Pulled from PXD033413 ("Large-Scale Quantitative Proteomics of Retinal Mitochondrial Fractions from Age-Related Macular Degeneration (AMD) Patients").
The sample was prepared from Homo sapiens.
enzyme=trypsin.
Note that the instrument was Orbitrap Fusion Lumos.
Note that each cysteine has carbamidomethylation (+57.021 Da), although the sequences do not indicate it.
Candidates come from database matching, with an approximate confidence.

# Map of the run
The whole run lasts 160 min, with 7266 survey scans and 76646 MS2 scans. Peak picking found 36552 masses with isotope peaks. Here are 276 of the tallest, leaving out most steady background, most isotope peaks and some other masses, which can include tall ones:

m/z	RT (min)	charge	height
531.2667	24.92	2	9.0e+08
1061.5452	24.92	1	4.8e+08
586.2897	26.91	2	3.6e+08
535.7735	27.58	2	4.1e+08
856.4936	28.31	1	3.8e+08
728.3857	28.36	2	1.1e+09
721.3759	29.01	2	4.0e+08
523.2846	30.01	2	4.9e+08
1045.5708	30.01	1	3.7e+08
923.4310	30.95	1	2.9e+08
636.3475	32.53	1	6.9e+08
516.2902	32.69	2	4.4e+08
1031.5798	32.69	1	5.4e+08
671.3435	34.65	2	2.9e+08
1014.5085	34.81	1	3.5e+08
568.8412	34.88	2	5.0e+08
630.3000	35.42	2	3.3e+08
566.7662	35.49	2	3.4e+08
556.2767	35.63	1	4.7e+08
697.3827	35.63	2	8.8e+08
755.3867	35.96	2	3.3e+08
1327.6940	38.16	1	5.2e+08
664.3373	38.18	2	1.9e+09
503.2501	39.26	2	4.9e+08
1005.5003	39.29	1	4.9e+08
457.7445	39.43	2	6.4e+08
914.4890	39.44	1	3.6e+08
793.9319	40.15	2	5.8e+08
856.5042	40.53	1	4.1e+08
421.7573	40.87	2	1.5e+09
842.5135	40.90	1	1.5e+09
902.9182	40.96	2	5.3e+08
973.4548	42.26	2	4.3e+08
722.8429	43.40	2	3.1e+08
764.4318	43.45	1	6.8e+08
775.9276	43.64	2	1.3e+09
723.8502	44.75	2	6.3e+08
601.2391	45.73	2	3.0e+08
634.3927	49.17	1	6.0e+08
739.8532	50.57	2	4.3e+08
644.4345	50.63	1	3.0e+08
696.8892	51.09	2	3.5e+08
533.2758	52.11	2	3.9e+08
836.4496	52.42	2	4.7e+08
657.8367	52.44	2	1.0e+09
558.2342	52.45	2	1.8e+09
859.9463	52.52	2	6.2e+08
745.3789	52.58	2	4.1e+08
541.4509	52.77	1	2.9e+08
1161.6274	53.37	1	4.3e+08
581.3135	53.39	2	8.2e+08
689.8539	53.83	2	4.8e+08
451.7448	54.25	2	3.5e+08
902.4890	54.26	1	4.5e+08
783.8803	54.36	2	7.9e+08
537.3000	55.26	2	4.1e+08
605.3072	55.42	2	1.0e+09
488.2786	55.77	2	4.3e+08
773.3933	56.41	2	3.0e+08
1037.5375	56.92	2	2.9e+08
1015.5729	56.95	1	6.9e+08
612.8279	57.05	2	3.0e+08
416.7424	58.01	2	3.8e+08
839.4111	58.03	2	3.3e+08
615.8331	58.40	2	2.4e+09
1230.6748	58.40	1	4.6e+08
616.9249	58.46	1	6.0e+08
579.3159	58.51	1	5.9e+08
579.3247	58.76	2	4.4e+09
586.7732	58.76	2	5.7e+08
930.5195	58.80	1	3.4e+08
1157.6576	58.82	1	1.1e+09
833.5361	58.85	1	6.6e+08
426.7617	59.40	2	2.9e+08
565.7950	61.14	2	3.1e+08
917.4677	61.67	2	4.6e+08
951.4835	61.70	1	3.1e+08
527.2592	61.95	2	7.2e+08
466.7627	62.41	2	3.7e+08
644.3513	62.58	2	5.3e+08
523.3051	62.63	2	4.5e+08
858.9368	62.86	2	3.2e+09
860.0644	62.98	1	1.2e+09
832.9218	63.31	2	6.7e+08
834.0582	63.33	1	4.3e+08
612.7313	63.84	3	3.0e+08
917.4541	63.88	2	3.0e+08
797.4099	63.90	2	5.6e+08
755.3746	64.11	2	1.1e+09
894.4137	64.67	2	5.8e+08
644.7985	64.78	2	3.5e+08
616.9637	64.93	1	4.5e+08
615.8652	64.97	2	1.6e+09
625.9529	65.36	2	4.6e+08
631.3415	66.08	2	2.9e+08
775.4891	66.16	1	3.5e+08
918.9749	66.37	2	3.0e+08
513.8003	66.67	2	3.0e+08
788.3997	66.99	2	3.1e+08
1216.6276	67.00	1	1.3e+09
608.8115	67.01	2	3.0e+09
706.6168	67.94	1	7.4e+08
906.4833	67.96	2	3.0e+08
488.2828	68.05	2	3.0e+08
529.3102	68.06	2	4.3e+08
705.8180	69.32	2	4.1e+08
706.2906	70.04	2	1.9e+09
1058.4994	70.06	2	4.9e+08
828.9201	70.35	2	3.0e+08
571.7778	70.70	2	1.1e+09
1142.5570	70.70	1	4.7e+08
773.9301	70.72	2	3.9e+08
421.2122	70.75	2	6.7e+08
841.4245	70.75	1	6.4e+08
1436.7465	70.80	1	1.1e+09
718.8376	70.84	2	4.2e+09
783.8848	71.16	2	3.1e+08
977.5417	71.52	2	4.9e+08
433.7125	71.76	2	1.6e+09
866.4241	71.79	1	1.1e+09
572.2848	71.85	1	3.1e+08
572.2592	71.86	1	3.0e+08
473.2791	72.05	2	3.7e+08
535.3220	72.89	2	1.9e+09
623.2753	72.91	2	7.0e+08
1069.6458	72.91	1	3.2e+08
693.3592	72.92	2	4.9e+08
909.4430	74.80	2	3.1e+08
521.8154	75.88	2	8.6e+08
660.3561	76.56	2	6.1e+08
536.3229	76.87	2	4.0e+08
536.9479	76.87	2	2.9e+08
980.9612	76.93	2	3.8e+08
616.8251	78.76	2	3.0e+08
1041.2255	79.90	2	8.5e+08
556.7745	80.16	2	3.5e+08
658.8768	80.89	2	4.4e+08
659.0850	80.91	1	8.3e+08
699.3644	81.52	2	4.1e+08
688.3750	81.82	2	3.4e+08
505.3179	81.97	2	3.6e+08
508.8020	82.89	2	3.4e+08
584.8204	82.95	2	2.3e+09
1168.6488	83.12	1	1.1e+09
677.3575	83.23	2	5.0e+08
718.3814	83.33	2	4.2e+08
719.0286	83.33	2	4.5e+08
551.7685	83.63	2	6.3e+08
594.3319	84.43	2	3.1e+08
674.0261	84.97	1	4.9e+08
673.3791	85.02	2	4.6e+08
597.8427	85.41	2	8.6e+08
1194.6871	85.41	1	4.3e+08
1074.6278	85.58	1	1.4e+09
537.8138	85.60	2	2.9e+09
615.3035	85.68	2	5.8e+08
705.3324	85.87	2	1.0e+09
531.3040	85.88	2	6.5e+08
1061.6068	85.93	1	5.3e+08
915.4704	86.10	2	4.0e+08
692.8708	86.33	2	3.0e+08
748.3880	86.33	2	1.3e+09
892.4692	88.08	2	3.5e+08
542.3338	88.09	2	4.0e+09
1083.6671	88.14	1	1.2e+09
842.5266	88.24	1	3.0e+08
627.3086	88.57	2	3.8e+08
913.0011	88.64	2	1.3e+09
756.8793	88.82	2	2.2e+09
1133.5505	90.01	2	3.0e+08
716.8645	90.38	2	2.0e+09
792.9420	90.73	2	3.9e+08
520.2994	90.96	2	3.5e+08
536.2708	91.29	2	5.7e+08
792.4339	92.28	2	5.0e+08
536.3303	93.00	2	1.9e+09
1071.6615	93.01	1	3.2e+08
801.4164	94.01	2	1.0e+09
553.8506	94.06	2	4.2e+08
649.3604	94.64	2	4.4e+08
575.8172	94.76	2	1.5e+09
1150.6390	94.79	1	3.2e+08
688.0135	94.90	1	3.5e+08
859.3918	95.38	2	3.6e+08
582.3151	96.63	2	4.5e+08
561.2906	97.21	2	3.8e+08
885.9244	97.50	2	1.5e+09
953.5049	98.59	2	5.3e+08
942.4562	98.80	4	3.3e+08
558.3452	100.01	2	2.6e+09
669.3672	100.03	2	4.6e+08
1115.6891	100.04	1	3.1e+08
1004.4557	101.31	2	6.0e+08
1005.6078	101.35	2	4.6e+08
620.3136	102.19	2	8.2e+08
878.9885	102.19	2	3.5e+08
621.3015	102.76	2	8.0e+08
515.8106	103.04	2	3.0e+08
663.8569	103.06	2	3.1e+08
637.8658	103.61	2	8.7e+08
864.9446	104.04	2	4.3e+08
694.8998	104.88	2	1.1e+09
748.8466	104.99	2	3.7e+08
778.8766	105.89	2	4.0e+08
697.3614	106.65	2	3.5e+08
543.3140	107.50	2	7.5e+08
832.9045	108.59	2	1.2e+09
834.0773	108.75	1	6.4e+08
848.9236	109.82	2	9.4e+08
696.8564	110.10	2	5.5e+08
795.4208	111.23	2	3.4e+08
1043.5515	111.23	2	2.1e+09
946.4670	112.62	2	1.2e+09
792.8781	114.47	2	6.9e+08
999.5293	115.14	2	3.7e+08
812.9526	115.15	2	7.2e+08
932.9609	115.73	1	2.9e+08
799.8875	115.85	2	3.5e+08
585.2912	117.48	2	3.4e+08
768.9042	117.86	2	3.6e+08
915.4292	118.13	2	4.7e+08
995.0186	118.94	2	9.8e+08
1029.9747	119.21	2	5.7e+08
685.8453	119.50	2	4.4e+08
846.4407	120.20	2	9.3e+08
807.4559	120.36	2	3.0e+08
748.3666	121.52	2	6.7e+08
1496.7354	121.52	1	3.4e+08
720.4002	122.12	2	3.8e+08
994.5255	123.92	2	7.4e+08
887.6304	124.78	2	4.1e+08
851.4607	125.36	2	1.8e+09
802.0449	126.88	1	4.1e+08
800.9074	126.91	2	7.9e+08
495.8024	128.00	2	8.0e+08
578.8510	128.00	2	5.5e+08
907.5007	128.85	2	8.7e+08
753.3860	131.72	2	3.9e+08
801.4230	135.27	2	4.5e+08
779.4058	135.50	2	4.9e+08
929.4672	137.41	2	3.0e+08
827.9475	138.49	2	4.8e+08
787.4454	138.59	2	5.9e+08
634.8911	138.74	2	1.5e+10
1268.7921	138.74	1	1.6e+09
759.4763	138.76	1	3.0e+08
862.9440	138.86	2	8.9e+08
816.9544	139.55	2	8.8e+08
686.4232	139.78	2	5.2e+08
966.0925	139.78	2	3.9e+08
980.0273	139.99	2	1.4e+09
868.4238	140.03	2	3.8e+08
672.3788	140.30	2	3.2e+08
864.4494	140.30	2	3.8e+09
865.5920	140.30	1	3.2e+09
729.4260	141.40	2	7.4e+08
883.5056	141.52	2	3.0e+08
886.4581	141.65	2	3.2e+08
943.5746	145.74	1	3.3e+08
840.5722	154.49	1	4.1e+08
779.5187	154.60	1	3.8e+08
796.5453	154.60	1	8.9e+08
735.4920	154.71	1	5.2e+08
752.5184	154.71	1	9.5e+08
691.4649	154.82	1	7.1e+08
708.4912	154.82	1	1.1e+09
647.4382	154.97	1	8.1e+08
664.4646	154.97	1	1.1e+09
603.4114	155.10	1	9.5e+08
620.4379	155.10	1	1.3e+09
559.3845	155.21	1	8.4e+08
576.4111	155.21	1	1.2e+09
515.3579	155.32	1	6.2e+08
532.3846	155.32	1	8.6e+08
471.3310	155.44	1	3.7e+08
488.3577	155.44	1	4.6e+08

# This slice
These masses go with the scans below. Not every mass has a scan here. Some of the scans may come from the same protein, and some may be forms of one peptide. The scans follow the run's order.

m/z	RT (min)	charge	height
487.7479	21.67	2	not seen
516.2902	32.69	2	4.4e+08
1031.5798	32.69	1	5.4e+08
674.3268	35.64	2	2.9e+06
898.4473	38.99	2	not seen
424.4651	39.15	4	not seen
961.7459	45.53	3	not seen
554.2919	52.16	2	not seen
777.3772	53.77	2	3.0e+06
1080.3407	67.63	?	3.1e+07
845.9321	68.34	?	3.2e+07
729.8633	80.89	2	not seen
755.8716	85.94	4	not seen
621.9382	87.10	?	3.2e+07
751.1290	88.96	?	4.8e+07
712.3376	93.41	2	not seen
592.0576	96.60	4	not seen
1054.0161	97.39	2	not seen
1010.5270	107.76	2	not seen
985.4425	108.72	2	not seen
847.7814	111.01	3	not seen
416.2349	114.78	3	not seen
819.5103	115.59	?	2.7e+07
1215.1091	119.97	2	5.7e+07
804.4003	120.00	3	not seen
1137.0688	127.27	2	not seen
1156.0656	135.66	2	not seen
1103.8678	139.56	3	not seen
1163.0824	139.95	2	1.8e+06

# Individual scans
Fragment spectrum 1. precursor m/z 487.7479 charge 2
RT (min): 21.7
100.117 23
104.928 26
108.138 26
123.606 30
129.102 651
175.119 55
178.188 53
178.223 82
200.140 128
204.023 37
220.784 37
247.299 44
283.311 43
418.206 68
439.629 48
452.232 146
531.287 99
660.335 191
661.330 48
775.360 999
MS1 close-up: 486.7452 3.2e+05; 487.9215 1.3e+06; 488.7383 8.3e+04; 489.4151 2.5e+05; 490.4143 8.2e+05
Call: AKDELNER - almost certain
Peaks accounted for: 775.360: y6; 660.335: y5; 452.232: y7^2; 200.140: b2; 531.287: y4; 418.206: y3; 175.119: y1

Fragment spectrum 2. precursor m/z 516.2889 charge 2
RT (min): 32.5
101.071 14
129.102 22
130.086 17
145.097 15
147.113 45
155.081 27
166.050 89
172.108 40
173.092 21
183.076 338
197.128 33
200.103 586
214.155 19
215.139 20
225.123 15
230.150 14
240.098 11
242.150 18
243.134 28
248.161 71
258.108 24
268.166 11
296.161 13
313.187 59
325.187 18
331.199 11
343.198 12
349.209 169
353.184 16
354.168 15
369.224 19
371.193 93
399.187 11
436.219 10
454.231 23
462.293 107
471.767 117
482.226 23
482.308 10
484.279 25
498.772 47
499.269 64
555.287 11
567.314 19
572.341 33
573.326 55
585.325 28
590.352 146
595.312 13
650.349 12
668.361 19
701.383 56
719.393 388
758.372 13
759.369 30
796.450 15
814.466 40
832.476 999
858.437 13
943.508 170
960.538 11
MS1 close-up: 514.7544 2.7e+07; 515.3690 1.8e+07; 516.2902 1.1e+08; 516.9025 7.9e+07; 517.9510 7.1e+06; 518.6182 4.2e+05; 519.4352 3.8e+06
Call: AQLEQLTTK - almost certain
Peaks accounted for: 832.476: y7; 200.103: b2; 719.393: y6; 183.076: b2-17; 943.508: y8-17; 349.209: y3; 590.352: y5; 471.767: y8-18^2; 462.293: y4; 371.193: internal-QLE; 248.161: y2; 313.187: b3; 701.383: y6-18; 573.326: y5-17; 147.113: y1; 814.466: y7-18; 172.108: a2; 197.128: internal-LT-18; 572.341: y5-18; 243.134: internal-LE; 484.279: internal-LEQL; 258.108: internal-EQ; 129.102: y1-18; 215.139: internal-LT; 214.155: internal-QL-28; 242.150: internal-QL; 325.187: internal-QLT-18; 130.086: y1-17; 353.184: internal-QLE-18; 225.123: internal-LE-18; 230.150: y2-18; 101.071: Q immonium; 296.161: b3-17; 343.198: internal-QLT; 240.098: internal-EQ-18; 331.199: y3-18; 960.538: y8

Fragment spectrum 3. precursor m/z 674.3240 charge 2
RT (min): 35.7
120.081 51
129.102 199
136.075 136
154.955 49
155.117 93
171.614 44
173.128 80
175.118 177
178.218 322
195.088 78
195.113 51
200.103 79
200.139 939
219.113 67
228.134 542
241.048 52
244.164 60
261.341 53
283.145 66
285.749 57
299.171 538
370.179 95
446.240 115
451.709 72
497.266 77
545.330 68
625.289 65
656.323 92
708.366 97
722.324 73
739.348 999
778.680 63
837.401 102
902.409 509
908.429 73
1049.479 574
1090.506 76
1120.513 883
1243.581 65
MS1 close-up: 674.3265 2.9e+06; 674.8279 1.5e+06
Call: NIAFYPSNHER - almost certain
Peaks accounted for: 739.348: y6; 200.139: a2; 1120.513: y9; 1049.479: y8; 228.134: b2; 299.171: b3; 902.409: y7; 175.118: y1; 136.075: Y immonium; 446.240: b4; 370.179: y6^2; 722.324: y6-17; 451.709: y7^2; 219.113: internal-AF; 120.081: F immonium

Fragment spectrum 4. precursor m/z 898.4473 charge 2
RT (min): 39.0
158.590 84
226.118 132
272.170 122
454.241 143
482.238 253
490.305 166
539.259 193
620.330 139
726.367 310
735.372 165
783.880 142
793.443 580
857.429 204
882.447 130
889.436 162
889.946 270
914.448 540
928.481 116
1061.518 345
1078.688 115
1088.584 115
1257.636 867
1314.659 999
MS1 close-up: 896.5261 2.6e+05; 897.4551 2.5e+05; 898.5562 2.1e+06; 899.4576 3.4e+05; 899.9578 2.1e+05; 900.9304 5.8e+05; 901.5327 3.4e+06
Call: TKDHGPVFGPCSQLPR - almost certain
Peaks accounted for: 1314.659: y12; 1257.636: y11; 914.448: y8; 1061.518: y9; 726.367: y13^2; 889.946: precursor-17^2; 482.238: b4; 857.429: y7; 539.259: b5; 735.372: b7; 889.436: precursor-18^2; 454.241: a4; 783.880: y14^2; 620.330: y11-18^2; 882.447: b8; 272.170: y2

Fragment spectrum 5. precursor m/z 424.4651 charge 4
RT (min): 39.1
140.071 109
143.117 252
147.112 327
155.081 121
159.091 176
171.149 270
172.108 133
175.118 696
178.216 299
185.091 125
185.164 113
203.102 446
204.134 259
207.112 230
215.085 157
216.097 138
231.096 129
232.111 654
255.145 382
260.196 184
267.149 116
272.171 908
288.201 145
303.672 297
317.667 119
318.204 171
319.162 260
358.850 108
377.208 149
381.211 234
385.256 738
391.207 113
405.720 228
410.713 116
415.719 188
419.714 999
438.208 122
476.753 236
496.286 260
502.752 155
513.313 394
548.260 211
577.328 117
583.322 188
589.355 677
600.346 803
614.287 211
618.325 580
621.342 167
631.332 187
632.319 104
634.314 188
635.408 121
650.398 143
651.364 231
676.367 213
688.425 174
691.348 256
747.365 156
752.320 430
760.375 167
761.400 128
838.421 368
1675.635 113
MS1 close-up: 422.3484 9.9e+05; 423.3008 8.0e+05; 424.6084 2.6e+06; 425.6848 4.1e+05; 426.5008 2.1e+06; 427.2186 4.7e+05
Call: KDHGPVFGPCSQLPR - almost certain
Peaks accounted for: 419.714: b8^2; 272.171: y2; 600.346: y5; 385.256: y3; 175.118: y1; 513.313: y4; 255.145: y2-17; 838.421: b8; 496.286: y4-17; 548.260: b10^2; 583.322: y5-17; 760.375: y6; 438.208: b4; 317.667: b6^2; 410.713: b8-18^2; 391.207: b7^2

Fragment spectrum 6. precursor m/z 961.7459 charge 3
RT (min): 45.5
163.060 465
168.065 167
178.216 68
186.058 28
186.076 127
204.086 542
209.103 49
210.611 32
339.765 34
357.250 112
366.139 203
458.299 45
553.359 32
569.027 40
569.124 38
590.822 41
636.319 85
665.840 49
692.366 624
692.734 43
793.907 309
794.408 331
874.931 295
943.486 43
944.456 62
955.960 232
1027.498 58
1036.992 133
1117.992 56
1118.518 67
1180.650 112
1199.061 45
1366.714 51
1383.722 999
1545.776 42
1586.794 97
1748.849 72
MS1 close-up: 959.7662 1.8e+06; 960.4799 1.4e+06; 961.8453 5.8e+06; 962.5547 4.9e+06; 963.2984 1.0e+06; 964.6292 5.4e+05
Call: HAN[Glycan:HexNAc2Hex8]WTLTPLK - highly likely
Peaks accounted for: 1383.722: Y1; 692.366: Y1^2; 204.086: oxonium HexNAc; 794.408: Y2^2+i; 793.907: Y2^2; 874.931: Y3^2; 955.960: Y4^2; 366.139: oxonium HexHexNAc; 168.065: oxonium HexNAc-2H2O; 1036.992: Y5^2; 186.076: oxonium HexNAc-H2O; 1180.650: Y0; 357.250: y3; 1586.794: Y2; 1748.849: Y3; 209.103: b2; 458.299: y4; 590.822: Y0^2

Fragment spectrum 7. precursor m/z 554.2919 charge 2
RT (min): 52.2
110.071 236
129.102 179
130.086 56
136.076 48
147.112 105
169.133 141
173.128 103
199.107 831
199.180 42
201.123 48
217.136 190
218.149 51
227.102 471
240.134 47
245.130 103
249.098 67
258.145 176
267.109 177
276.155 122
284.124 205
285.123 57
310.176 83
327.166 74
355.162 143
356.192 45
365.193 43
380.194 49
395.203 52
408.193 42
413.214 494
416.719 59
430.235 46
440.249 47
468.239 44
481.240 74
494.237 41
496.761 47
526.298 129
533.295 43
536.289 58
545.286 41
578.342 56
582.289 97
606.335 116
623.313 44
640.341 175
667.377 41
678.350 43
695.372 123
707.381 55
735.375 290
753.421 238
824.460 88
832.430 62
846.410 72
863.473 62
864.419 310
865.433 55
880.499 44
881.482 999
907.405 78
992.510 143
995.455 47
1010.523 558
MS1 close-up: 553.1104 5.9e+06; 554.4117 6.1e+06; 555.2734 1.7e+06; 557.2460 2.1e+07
Call: PEGALNIHEK - almost certain
Peaks accounted for: 881.482: y8; 199.107: a2; 1010.523: y9; 413.214: y3; 227.102: b2; 753.421: y6; 110.071: H immonium; 284.124: b3; 129.102: y1-18; 267.109: internal-HE; 258.145: y2-18; 640.341: y5; 355.162: b4; 992.510: y9-18; 526.298: y4; 695.372: b7; 276.155: y2; 147.112: y1; 582.289: b6; 824.460: y7; 327.166: a4; 481.240: b9^2; 249.098: internal-HE-18; 832.430: b8; 863.473: y8-18; 416.719: b8^2; 130.086: y1-17; 395.203: y3-18; 380.194: internal-IHE; 496.761: y9-18^2; 356.192: internal-GALN; 623.313: y5-17; 678.350: b7-17; 365.193: internal-NIH; 494.237: internal-NIHE; 667.377: a7; 545.286: precursor-18^2

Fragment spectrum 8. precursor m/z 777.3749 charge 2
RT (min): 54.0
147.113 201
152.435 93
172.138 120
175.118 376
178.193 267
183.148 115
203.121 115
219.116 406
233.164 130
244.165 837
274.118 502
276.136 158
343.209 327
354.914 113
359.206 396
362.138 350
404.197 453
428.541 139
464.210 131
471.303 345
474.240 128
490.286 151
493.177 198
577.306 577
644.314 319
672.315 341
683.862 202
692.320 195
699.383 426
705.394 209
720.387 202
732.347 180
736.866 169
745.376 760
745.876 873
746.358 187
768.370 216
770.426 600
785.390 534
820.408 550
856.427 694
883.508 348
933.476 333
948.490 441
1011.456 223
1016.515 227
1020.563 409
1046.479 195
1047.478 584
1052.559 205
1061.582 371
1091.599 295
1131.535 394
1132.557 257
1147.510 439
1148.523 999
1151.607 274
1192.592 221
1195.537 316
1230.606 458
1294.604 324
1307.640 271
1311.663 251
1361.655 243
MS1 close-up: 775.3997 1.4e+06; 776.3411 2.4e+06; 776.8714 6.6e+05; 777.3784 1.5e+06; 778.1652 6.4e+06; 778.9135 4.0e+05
Call: KMVDM[Oxidation]LQDSFPAR - almost certain
Peaks accounted for: 745.876: precursor-64^2+i; 745.376: precursor-64^2; 577.306: y5; 820.408: y7; 1230.606: y11-64; 359.206: b3; 1131.535: y10-64; 175.118: y1; 933.476: y8; 343.209: y3; 1294.604: y11; 1195.537: y10; 1361.655: y12-64; 1016.515: y9-64; 768.370: precursor-18^2; 1046.479: b9-18; 490.286: y4; 474.240: b4
Probably mixed in: STFQAHLAPVVCPK (2+), giving 147.113: y1; 244.165: y2; 404.197: y3; 464.210: b4; 699.383: y6; 770.426: y7; 785.390: b7; 856.427: b8; 883.508: y8; 1020.563: y9; 1091.599: y10

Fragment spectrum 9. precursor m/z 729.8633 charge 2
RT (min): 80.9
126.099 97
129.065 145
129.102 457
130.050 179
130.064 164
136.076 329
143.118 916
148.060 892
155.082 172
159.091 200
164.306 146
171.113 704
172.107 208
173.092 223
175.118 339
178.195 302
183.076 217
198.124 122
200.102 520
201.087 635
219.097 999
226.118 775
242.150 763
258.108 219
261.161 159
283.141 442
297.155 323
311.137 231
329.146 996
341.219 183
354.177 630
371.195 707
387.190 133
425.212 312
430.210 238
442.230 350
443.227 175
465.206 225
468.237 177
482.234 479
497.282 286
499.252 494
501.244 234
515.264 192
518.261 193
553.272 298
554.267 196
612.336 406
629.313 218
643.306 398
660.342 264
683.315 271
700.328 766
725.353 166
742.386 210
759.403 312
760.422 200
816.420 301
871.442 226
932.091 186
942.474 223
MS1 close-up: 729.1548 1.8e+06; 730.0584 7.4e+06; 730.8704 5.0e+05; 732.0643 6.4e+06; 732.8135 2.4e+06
Call: AVAEQLFGPQAQAE - almost certain
Peaks accounted for: 219.097: y2; 329.146: y3-18; 143.118: a2; 148.060: y1; 226.118: internal-PQ; 700.328: y7; 242.150: b3; 371.195: b4; 171.113: b2; 201.087: y2-18; 354.177: internal-GPQA; 200.102: internal-QA; 499.252: b5; 283.141: internal-GPQ; 612.336: b6; 643.306: y6; 442.230: internal-AEQL; 297.155: internal-PQA; 425.212: internal-PQAQ; 759.403: b7; 816.420: b8; 430.210: internal-FGPQ; 942.474: y9-18; 258.108: internal-EQ; 742.386: b7-17; 172.107: internal-QA-28; 518.261: internal-EQLF; 130.050: y1-18; 155.082: internal-GP; 261.161: internal-LF; 198.124: internal-PQ-28

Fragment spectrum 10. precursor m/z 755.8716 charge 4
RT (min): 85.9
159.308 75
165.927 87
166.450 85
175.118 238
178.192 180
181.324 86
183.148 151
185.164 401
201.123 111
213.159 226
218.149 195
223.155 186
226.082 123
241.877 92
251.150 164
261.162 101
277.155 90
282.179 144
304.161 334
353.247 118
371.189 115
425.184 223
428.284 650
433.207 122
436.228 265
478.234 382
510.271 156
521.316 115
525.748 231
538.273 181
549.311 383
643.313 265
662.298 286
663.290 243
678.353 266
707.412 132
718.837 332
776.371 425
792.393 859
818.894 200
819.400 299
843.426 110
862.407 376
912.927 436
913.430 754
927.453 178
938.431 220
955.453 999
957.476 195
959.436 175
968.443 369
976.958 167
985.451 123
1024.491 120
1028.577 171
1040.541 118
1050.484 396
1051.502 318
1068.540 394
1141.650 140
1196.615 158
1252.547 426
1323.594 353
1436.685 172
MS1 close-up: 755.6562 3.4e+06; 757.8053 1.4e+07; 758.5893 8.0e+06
Call: HLGQIENYLQTSSLLASDHHLTEEER - almost certain
Peaks accounted for: 955.453: b8; 792.393: b7; 913.430: y7; 912.927: y16^2; 1252.547: y10; 776.371: y6; 1050.484: y8; 1068.540: b9; 549.311: b5; 478.234: b8^2; 862.407: y15^2; 968.443: y17-17^2; 1323.594: y11; 304.161: y2; 718.837: y12^2; 1051.502: b9-17; 819.400: y14^2+i; 662.298: y11^2; 678.353: b6; 436.228: b4; 663.290: y5; 175.118: y1; 525.748: y8^2; 938.431: b8-17; 818.894: y14^2; 223.155: a2; 1436.685: y12; 976.958: y17^2; 251.150: b2; 1196.615: b10; 433.207: y3; 1024.491: y18-18^2; 1040.541: a9; 371.189: internal-QIE; 521.316: a5; 201.123: internal-SL; 277.155: internal-YL

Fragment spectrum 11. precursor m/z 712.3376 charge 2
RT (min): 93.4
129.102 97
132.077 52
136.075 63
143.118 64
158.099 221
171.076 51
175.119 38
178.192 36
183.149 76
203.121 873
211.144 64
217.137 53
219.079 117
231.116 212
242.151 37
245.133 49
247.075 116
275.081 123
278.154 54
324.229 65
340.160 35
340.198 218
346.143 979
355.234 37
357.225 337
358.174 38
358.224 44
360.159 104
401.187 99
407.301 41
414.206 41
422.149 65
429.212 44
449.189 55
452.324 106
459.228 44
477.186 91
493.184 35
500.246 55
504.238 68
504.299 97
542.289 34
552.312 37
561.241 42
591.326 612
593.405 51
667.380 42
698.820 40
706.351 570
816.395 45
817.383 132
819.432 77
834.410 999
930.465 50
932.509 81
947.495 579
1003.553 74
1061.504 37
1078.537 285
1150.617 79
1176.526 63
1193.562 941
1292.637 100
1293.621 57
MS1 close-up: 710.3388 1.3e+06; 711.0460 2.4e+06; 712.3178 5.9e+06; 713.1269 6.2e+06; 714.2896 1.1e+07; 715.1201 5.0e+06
Call: MVDMLQDSFPAR[Methyl] - about even
Peaks accounted for: 834.410: y7; 346.143: b3; 1193.562: y10; 203.121: a2; 591.326: y5; 947.495: y8; 706.351: y6; 357.225: y3; 1078.537: y9; 340.198: y3-17; 231.116: b2; 817.383: y7-17; 219.079: internal-DM-28; 247.075: internal-DM; 360.159: internal-DML; 1292.637: y11; 504.299: y4; 477.186: b4; 1176.526: y10-17; 449.189: a4; 217.137: internal-ML-28; 930.465: y8-17; 245.133: internal-ML; 816.395: y7-18; 459.228: internal-VDML; 1061.504: y9-17; 242.151: internal-LQ

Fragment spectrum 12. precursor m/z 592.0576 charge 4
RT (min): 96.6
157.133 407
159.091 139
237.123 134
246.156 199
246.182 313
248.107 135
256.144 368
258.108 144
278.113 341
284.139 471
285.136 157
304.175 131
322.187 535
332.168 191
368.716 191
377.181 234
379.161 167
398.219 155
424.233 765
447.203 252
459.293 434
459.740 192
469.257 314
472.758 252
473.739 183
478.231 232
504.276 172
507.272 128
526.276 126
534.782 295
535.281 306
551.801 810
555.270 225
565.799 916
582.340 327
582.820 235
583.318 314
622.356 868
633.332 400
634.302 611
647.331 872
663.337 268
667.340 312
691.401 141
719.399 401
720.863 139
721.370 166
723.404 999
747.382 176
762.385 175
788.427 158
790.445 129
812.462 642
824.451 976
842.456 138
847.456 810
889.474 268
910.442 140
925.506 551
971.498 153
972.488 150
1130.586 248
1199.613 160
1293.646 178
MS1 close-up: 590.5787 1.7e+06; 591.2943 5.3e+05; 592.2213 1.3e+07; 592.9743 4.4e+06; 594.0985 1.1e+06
Call: AIHFIHQPWYFTTTYNVVK - almost certain
Peaks accounted for: 723.404: y6; 824.451: y7; 565.799: b9^2; 647.331: b10^2; 622.356: y5; 847.456: b7; 424.233: b7^2; 925.506: y8; 322.187: b3; 284.139: internal-PW; 459.293: y4; 157.133: a2; 719.399: b6; 256.144: internal-PW-28; 278.113: internal-YN; 582.340: b5; 469.257: b4; 246.182: y2; 535.281: internal-HFIH; 472.758: b8^2; 447.203: internal-PWY; 1130.586: b9; 377.181: internal-YNV; 478.231: internal-TYNV; 1293.646: b10; 762.385: b12-18^2; 379.161: internal-TYN; 721.370: b11^2+i; 285.136: internal-HF; 398.219: internal-IHF; 691.401: a6; 720.863: b11^2; 159.091: W immonium; 304.175: b3-18; 526.276: internal-FIHQ

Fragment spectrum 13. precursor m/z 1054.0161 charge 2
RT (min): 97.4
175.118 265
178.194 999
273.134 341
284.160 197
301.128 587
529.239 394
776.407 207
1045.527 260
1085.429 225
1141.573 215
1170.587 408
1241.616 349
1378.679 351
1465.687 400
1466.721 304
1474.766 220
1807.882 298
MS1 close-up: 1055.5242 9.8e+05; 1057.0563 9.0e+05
Call: HYLDLSHATIEMYTSIGR - highly likely
Peaks accounted for: 301.128: b2; 1170.587: y10; 529.239: b4; 1378.679: y12; 1241.616: y11; 273.134: a2; 175.118: y1

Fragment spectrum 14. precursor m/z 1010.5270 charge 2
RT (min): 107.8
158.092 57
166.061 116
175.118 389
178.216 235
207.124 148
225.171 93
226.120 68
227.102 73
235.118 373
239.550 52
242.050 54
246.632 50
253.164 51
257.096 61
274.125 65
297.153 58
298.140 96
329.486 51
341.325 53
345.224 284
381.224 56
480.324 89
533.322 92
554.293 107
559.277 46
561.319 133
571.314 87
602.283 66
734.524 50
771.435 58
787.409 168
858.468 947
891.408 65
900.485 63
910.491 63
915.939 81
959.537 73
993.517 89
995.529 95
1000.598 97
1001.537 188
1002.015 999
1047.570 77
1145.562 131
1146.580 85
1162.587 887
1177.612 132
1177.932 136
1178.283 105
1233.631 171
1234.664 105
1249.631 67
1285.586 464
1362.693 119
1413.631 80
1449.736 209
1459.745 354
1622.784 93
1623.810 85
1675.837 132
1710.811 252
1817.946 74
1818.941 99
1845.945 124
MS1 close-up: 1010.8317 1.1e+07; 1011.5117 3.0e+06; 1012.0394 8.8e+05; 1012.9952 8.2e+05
Call: RLQYPELFDSLSPEAVR - almost certain
Peaks accounted for: 1002.015: precursor-17^2; 858.468: y8; 1162.587: b9; 175.118: y1; 1459.745: y13; 345.224: y3; 1449.736: b12; 1001.537: precursor-18^2; 1233.631: y11; 787.409: b6; 561.319: b4; 1675.837: b14; 1145.562: b9-17; 1845.945: b16; 1362.693: b11; 554.293: y5-17; 1818.941: a16+i; 298.140: internal-PEA; 1622.784: y14; 533.322: a4; 571.314: y5; 1047.570: b8; 1817.946: a16; 227.102: internal-PE; 1249.631: b10; 602.283: internal-PELFD; 900.485: b7; 771.435: y7; 158.092: y1-17; 381.224: b3-17; 253.164: b2-17

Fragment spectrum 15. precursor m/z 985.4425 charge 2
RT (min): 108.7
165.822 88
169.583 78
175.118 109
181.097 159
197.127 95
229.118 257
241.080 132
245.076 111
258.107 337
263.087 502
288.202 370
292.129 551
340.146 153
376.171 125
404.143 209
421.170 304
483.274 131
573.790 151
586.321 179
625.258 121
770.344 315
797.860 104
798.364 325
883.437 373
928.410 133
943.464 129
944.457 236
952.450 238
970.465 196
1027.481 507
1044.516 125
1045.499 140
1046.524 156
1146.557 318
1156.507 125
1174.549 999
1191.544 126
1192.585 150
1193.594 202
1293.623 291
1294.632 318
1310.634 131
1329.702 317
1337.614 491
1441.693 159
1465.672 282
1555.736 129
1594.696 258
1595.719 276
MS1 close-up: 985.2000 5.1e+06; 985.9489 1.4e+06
Call: VFVHGDDLSGFYQEIDE - almost certain
Peaks accounted for: 1174.549: b11; 292.129: internal-SGF; 1027.481: b10; 263.087: y2; 1337.614: b12; 883.437: b8; 1146.557: a11; 770.344: b7; 421.170: internal-YQE; 1465.672: b13; 952.450: b9-18; 970.465: b9; 483.274: b4; 376.171: y3; 245.076: y2-18; 797.860: b14^2

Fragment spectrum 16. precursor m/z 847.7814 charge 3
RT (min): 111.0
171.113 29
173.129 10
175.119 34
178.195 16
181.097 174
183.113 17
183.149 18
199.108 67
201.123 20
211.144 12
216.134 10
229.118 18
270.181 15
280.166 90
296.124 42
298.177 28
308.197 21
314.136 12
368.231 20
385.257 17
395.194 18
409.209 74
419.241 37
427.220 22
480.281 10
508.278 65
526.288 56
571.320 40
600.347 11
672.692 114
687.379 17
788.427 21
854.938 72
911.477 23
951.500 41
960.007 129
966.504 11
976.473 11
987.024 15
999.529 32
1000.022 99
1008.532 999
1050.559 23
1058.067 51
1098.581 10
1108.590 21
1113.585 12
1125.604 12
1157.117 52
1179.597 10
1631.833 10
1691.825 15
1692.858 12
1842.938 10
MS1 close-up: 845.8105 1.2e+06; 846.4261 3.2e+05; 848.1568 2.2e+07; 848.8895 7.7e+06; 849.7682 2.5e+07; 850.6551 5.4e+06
Call: LDPTVPPLPFREEVYTSSQPLR - almost certain
Peaks accounted for: 1008.532: y17^2; 181.097: internal-PT-18; 960.007: y16^2; 1000.022: y17-17^2; 409.209: b4-18; 854.938: y14^2; 199.108: internal-PT; 508.278: b5-18; 526.288: b5; 1157.117: y20^2; 1058.067: y18^2; 296.124: internal-DPT-18; 175.119: y1; 999.529: y17-18^2; 171.113: internal-PT-28; 298.177: a3; 911.477: y15^2; 1050.559: y9; 427.220: b4; 788.427: y7; 308.197: internal-PPL; 1108.590: y19^2; 368.231: y3-17; 201.123: a2; 183.149: internal-PL-28; 229.118: b2; 385.257: y3; 687.379: y6; 211.144: internal-PL; 314.136: internal-DPT; 600.347: y5; 1179.597: y10

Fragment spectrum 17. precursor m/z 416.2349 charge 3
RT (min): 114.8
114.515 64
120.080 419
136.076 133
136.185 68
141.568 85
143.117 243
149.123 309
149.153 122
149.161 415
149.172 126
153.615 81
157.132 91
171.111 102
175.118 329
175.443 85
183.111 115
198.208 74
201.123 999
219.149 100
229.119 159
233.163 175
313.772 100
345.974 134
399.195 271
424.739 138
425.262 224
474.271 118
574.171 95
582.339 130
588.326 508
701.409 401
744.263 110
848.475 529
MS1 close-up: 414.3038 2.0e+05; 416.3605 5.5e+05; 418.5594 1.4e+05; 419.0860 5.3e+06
Call: DLAVFLYHLR - almost certain
Peaks accounted for: 201.123: a2; 848.475: y6; 588.326: y4; 120.080: F immonium; 701.409: y5; 175.118: y1; 143.117: internal-AV-28; 425.262: y3; 229.119: b2; 424.739: y6^2; 136.076: Y immonium; 474.271: y7^2; 171.111: internal-AV

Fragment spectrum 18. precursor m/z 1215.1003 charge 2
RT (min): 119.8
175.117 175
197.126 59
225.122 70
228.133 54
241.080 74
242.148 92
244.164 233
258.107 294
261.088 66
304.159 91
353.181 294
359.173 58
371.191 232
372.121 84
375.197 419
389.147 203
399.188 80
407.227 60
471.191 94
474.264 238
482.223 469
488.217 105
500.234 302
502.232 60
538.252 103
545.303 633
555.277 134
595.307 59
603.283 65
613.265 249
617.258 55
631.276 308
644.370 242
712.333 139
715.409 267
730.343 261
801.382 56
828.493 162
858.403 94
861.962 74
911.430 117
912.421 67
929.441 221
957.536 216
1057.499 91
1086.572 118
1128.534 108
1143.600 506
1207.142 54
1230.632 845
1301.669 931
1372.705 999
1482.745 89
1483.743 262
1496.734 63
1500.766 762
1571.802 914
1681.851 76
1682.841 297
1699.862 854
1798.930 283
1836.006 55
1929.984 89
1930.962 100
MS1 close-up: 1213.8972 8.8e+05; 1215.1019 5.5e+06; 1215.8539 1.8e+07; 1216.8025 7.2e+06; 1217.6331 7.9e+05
Call: ELQEMVQAQAASGEELAVAVAER - almost certain
Peaks accounted for: 1372.705: y14; 1301.669: y13; 1571.802: y16; 1699.862: y17; 1230.632: y12; 1500.766: y15; 545.303: y5; 1143.600: y11; 482.223: b4-18; 375.197: y3; 631.276: b5; 500.234: b4; 1682.841: y17-17; 258.107: internal-QE; 353.181: b3-18; 1798.930: y18; 715.409: y7; 1483.743: y15-17; 730.343: b6; 613.265: b5-18; 644.370: y6; 474.264: y4; 371.191: b3; 929.441: b8; 957.536: y9; 389.147: internal-QEM; 175.117: y1; 828.493: y8; 712.333: b6-18; 1086.572: y10; 911.430: b8-18; 1128.534: b10; 488.217: internal-QEMV; 858.403: b7; 242.148: internal-LQ; 304.159: y2; 1057.499: b9; 1482.745: y15-18; 1929.984: y19; 1681.851: y17-18; 225.122: b2-18; 912.421: b8-17; 261.088: internal-EM; 603.283: a5; 502.232: internal-LQEM; 359.173: internal-MVQ; 228.133: internal-VQ

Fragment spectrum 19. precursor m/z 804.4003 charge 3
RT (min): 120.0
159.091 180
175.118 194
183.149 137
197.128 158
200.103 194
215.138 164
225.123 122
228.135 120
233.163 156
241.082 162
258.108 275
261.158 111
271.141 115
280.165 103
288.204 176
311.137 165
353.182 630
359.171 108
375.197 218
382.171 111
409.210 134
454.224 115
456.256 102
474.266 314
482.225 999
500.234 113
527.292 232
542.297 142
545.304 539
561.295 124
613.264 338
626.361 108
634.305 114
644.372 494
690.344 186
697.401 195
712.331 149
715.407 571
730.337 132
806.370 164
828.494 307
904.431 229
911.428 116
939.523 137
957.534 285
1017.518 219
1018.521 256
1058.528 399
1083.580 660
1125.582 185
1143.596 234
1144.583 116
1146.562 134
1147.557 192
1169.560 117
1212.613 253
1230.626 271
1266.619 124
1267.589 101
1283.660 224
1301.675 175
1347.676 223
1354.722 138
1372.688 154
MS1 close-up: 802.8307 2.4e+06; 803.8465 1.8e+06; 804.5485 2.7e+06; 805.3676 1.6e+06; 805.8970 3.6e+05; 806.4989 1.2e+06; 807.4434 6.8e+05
Call: unidentified

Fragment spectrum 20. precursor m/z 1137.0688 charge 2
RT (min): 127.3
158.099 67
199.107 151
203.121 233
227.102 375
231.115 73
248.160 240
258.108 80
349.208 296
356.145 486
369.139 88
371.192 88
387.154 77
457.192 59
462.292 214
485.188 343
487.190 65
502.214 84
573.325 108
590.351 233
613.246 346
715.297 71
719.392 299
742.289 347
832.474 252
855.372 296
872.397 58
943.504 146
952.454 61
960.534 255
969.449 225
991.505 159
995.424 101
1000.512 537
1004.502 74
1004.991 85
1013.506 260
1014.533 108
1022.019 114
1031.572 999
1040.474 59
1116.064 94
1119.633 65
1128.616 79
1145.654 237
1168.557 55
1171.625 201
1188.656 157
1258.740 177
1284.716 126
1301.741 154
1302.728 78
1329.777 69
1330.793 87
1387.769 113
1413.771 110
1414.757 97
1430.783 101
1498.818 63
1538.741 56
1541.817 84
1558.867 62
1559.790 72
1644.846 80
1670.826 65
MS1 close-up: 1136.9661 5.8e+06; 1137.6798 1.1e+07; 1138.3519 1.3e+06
Against scan 2, this peptide measures about 1241.56 Da heavier. The peaks in common include scan 2's y2, y3, y4, y5, y6, y7 and y8.
Call: MVPEEEQELR[Deamidated]AQLEQLTTK - highly likely
Peaks accounted for: 1031.572: y9; 356.145: internal-PEE; 227.102: internal-PE; 742.289: internal-PEEEQE; 613.246: internal-PEEEQ; 485.188: internal-PEEE; 719.392: y6; 349.208: y3; 960.534: y8; 832.474: y7; 248.160: y2; 203.121: a2; 590.351: y5; 462.292: y4; 1171.625: y10-17; 1188.656: y10; 1301.741: y11; 199.107: internal-PE-28; 943.504: y8-17; 1284.716: y11-17; 1022.019: y17^2; 573.325: y5-17; 1430.783: y12; 369.139: internal-EEQ-18; 371.192: internal-QEL; 1541.817: y13-17; 258.108: internal-EQ; 387.154: internal-EEQ; 231.115: b2; 715.297: b6

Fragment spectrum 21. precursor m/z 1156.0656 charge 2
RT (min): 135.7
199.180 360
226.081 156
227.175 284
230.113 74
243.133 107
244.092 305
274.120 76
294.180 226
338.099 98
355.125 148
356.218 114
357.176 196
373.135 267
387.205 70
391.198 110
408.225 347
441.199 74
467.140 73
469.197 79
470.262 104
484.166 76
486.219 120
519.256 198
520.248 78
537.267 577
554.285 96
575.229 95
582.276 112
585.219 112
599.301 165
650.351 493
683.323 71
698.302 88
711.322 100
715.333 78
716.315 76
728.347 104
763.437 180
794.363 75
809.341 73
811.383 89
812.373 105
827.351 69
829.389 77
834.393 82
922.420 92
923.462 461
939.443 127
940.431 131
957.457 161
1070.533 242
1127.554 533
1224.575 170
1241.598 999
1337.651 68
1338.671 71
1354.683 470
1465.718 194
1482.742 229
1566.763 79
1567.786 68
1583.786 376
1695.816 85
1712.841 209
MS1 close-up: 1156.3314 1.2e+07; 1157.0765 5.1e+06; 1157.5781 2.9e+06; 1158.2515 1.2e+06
Call: LLENEETQINGFCIIENFK - almost certain
Peaks accounted for: 1241.598: b11; 537.267: y4; 1127.554: y9; 650.351: y5; 1354.683: y11; 923.462: y7; 1583.786: y13; 199.180: a2; 408.225: y3; 244.092: internal-EN; 227.175: b2; 373.135: internal-ENE; 1070.533: b9; 1482.742: y12; 294.180: y2; 1712.841: y14; 519.256: y4-18; 357.176: internal-LEN; 1465.718: y12-17; 763.437: y6; 1224.575: b11-17; 599.301: b5; 957.457: b8; 226.081: internal-EN-18; 355.125: internal-ENE-18; 940.431: b8-17; 939.443: b8-18; 486.219: internal-LENE; 356.218: b3; 582.276: b5-17; 391.198: y3-17; 243.133: internal-LE; 812.373: b7-17; 470.262: b4; 728.347: b6; 711.322: b6-17; 811.383: b7-18; 1695.816: y14-17; 1566.763: y13-17; 520.248: y4-17; 829.389: b7; 274.120: internal-CI; 230.113: internal-TQ; 387.205: internal-CII; 1337.651: y11-17

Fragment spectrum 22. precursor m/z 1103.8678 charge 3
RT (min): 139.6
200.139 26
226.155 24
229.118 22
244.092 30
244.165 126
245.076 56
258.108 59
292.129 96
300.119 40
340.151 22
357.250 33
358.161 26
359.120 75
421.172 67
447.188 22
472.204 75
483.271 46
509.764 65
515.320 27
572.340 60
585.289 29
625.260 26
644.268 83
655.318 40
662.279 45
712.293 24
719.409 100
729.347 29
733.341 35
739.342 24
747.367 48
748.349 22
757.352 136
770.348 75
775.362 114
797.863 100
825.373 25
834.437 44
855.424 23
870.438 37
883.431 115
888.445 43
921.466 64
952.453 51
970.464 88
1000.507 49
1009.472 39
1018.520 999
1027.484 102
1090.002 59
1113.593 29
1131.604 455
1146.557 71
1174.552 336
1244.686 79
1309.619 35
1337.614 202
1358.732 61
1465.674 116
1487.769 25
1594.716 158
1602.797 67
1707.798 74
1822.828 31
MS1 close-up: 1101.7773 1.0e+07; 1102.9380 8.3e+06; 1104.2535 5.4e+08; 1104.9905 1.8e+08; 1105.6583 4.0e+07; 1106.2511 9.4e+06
Relative to scan 15, this peptide measures about 1339.71 Da heavier. Recurring here: scan 15's b7, b8, b9, b10, b11, b12, b13 and b14^2. Moved by the same mass: that scan's y2 to 1602.797 (y15 here).
Call: VFVHGDDLSGFYQEIDENILPSDFGGTLPK - almost certain
Peaks accounted for: 1018.520: y10; 1131.604: y11; 1174.552: b11; 1337.614: b12; 1594.716: b14; 244.165: y2; 1465.674: b13; 883.431: b8; 1027.484: b10; 797.863: b14^2; 719.409: y7; 292.129: internal-YQ; 970.464: b9; 1244.686: y12; 472.204: internal-IDEN; 770.348: b7; 359.120: internal-DEN; 1707.798: b15; 1146.557: a11; 1602.797: y15; 421.172: internal-YQE; 509.764: y10^2; 921.466: y9; 1358.732: y13; 572.340: y6; 258.108: internal-QE; 1090.002: b19^2; 245.076: internal-DE; 952.453: b9-18; 1000.507: y10-18; 483.271: b4; 834.437: y8; 655.318: b6; 300.119: internal-PSD; 1009.472: b10-18; 1309.619: a12; 733.341: b13^2; 357.250: y3; 1822.828: b16; 244.092: internal-EN; 1113.593: y11-18; 515.320: y5; 358.161: internal-EID; 1487.769: y14; 226.155: y2-18; 229.118: internal-DL; 447.188: internal-PSDF; 340.151: internal-EID-18

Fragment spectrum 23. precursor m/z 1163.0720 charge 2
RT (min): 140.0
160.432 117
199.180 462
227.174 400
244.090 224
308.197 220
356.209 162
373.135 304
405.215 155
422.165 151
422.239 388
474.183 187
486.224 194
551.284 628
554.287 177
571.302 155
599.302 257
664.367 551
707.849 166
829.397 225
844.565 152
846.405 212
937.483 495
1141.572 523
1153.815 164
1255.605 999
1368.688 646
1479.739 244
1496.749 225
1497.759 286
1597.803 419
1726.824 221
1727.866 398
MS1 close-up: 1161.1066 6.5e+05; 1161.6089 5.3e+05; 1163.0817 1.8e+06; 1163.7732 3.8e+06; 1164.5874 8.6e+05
Call: unassigned

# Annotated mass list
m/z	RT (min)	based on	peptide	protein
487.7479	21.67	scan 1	AKDELNER	RLBP1
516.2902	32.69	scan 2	AQLEQLTTK	RLBP1
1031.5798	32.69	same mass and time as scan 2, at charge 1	AQLEQLTTK	RLBP1
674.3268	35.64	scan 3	NIAFYPSNHER	SLC12A4
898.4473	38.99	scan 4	TKDHGPVFGPCSQLPR	RLBP1
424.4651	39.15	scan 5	KDHGPVFGPCSQLPR	RLBP1
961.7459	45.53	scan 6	HAN[Glycan:HexNAc2Hex8]WTLTPLK	PON1
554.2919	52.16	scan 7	PEGALNIHEK	PITPNA
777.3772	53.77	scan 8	KMVDM[Oxidation]LQDSFPAR	RLBP1
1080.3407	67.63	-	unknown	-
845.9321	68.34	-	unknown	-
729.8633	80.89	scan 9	AVAEQLFGPQAQAE	RLBP1
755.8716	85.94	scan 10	HLGQIENYLQTSSLLASDHHLTEEER	TRAPPC10
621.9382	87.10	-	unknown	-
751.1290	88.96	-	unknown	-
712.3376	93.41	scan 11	MVDMLQDSFPAR[Methyl] (uncertain)	RLBP1, if the peptide is right
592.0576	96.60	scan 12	AIHFIHQPWYFTTTYNVVK	RLBP1
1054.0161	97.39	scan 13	HYLDLSHATIEMYTSIGR	TRAPPC10
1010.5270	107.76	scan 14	RLQYPELFDSLSPEAVR	RLBP1
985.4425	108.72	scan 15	VFVHGDDLSGFYQEIDE	RLBP1
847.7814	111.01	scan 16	LDPTVPPLPFREEVYTSSQPLR	FAAH
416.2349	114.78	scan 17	DLAVFLYHLR	SLC12A4
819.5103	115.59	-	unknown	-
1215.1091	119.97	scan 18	ELQEMVQAQAASGEELAVAVAER	RLBP1
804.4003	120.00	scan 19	unknown	-
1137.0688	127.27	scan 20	MVPEEEQELR[Deamidated]AQLEQLTTK	RLBP1
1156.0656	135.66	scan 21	LLENEETQINGFCIIENFK	RLBP1
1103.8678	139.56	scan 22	VFVHGDDLSGFYQEIDENILPSDFGGTLPK	RLBP1
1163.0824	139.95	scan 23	unknown	-

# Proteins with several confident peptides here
- Scans 1, 2, 4, 5, 8, 9, 12, 14, 15, 18, 20, 21 and 22: 13 peptides of Retinaldehyde-binding protein 1 (RLBP1, P12271). These scans cover residues 10-42, 48-55, 65-87, 121-137, 187-205, 222-234, 237-255, 266-295 and 300-313 of its 317 residues. Scan 11 may belong here too.
- Scans 3 and 17: 2 peptides of Solute carrier family 12 member 4 (SLC12A4, Q9UP95). These scans cover residues 830-840 and 894-903 of its 1085 residues.
- Scans 10 and 13: 2 peptides of Trafficking protein particle complex subunit 10 (TRAPPC10, P48553). These scans cover residues 457-474 and 531-556 of its 1259 residues.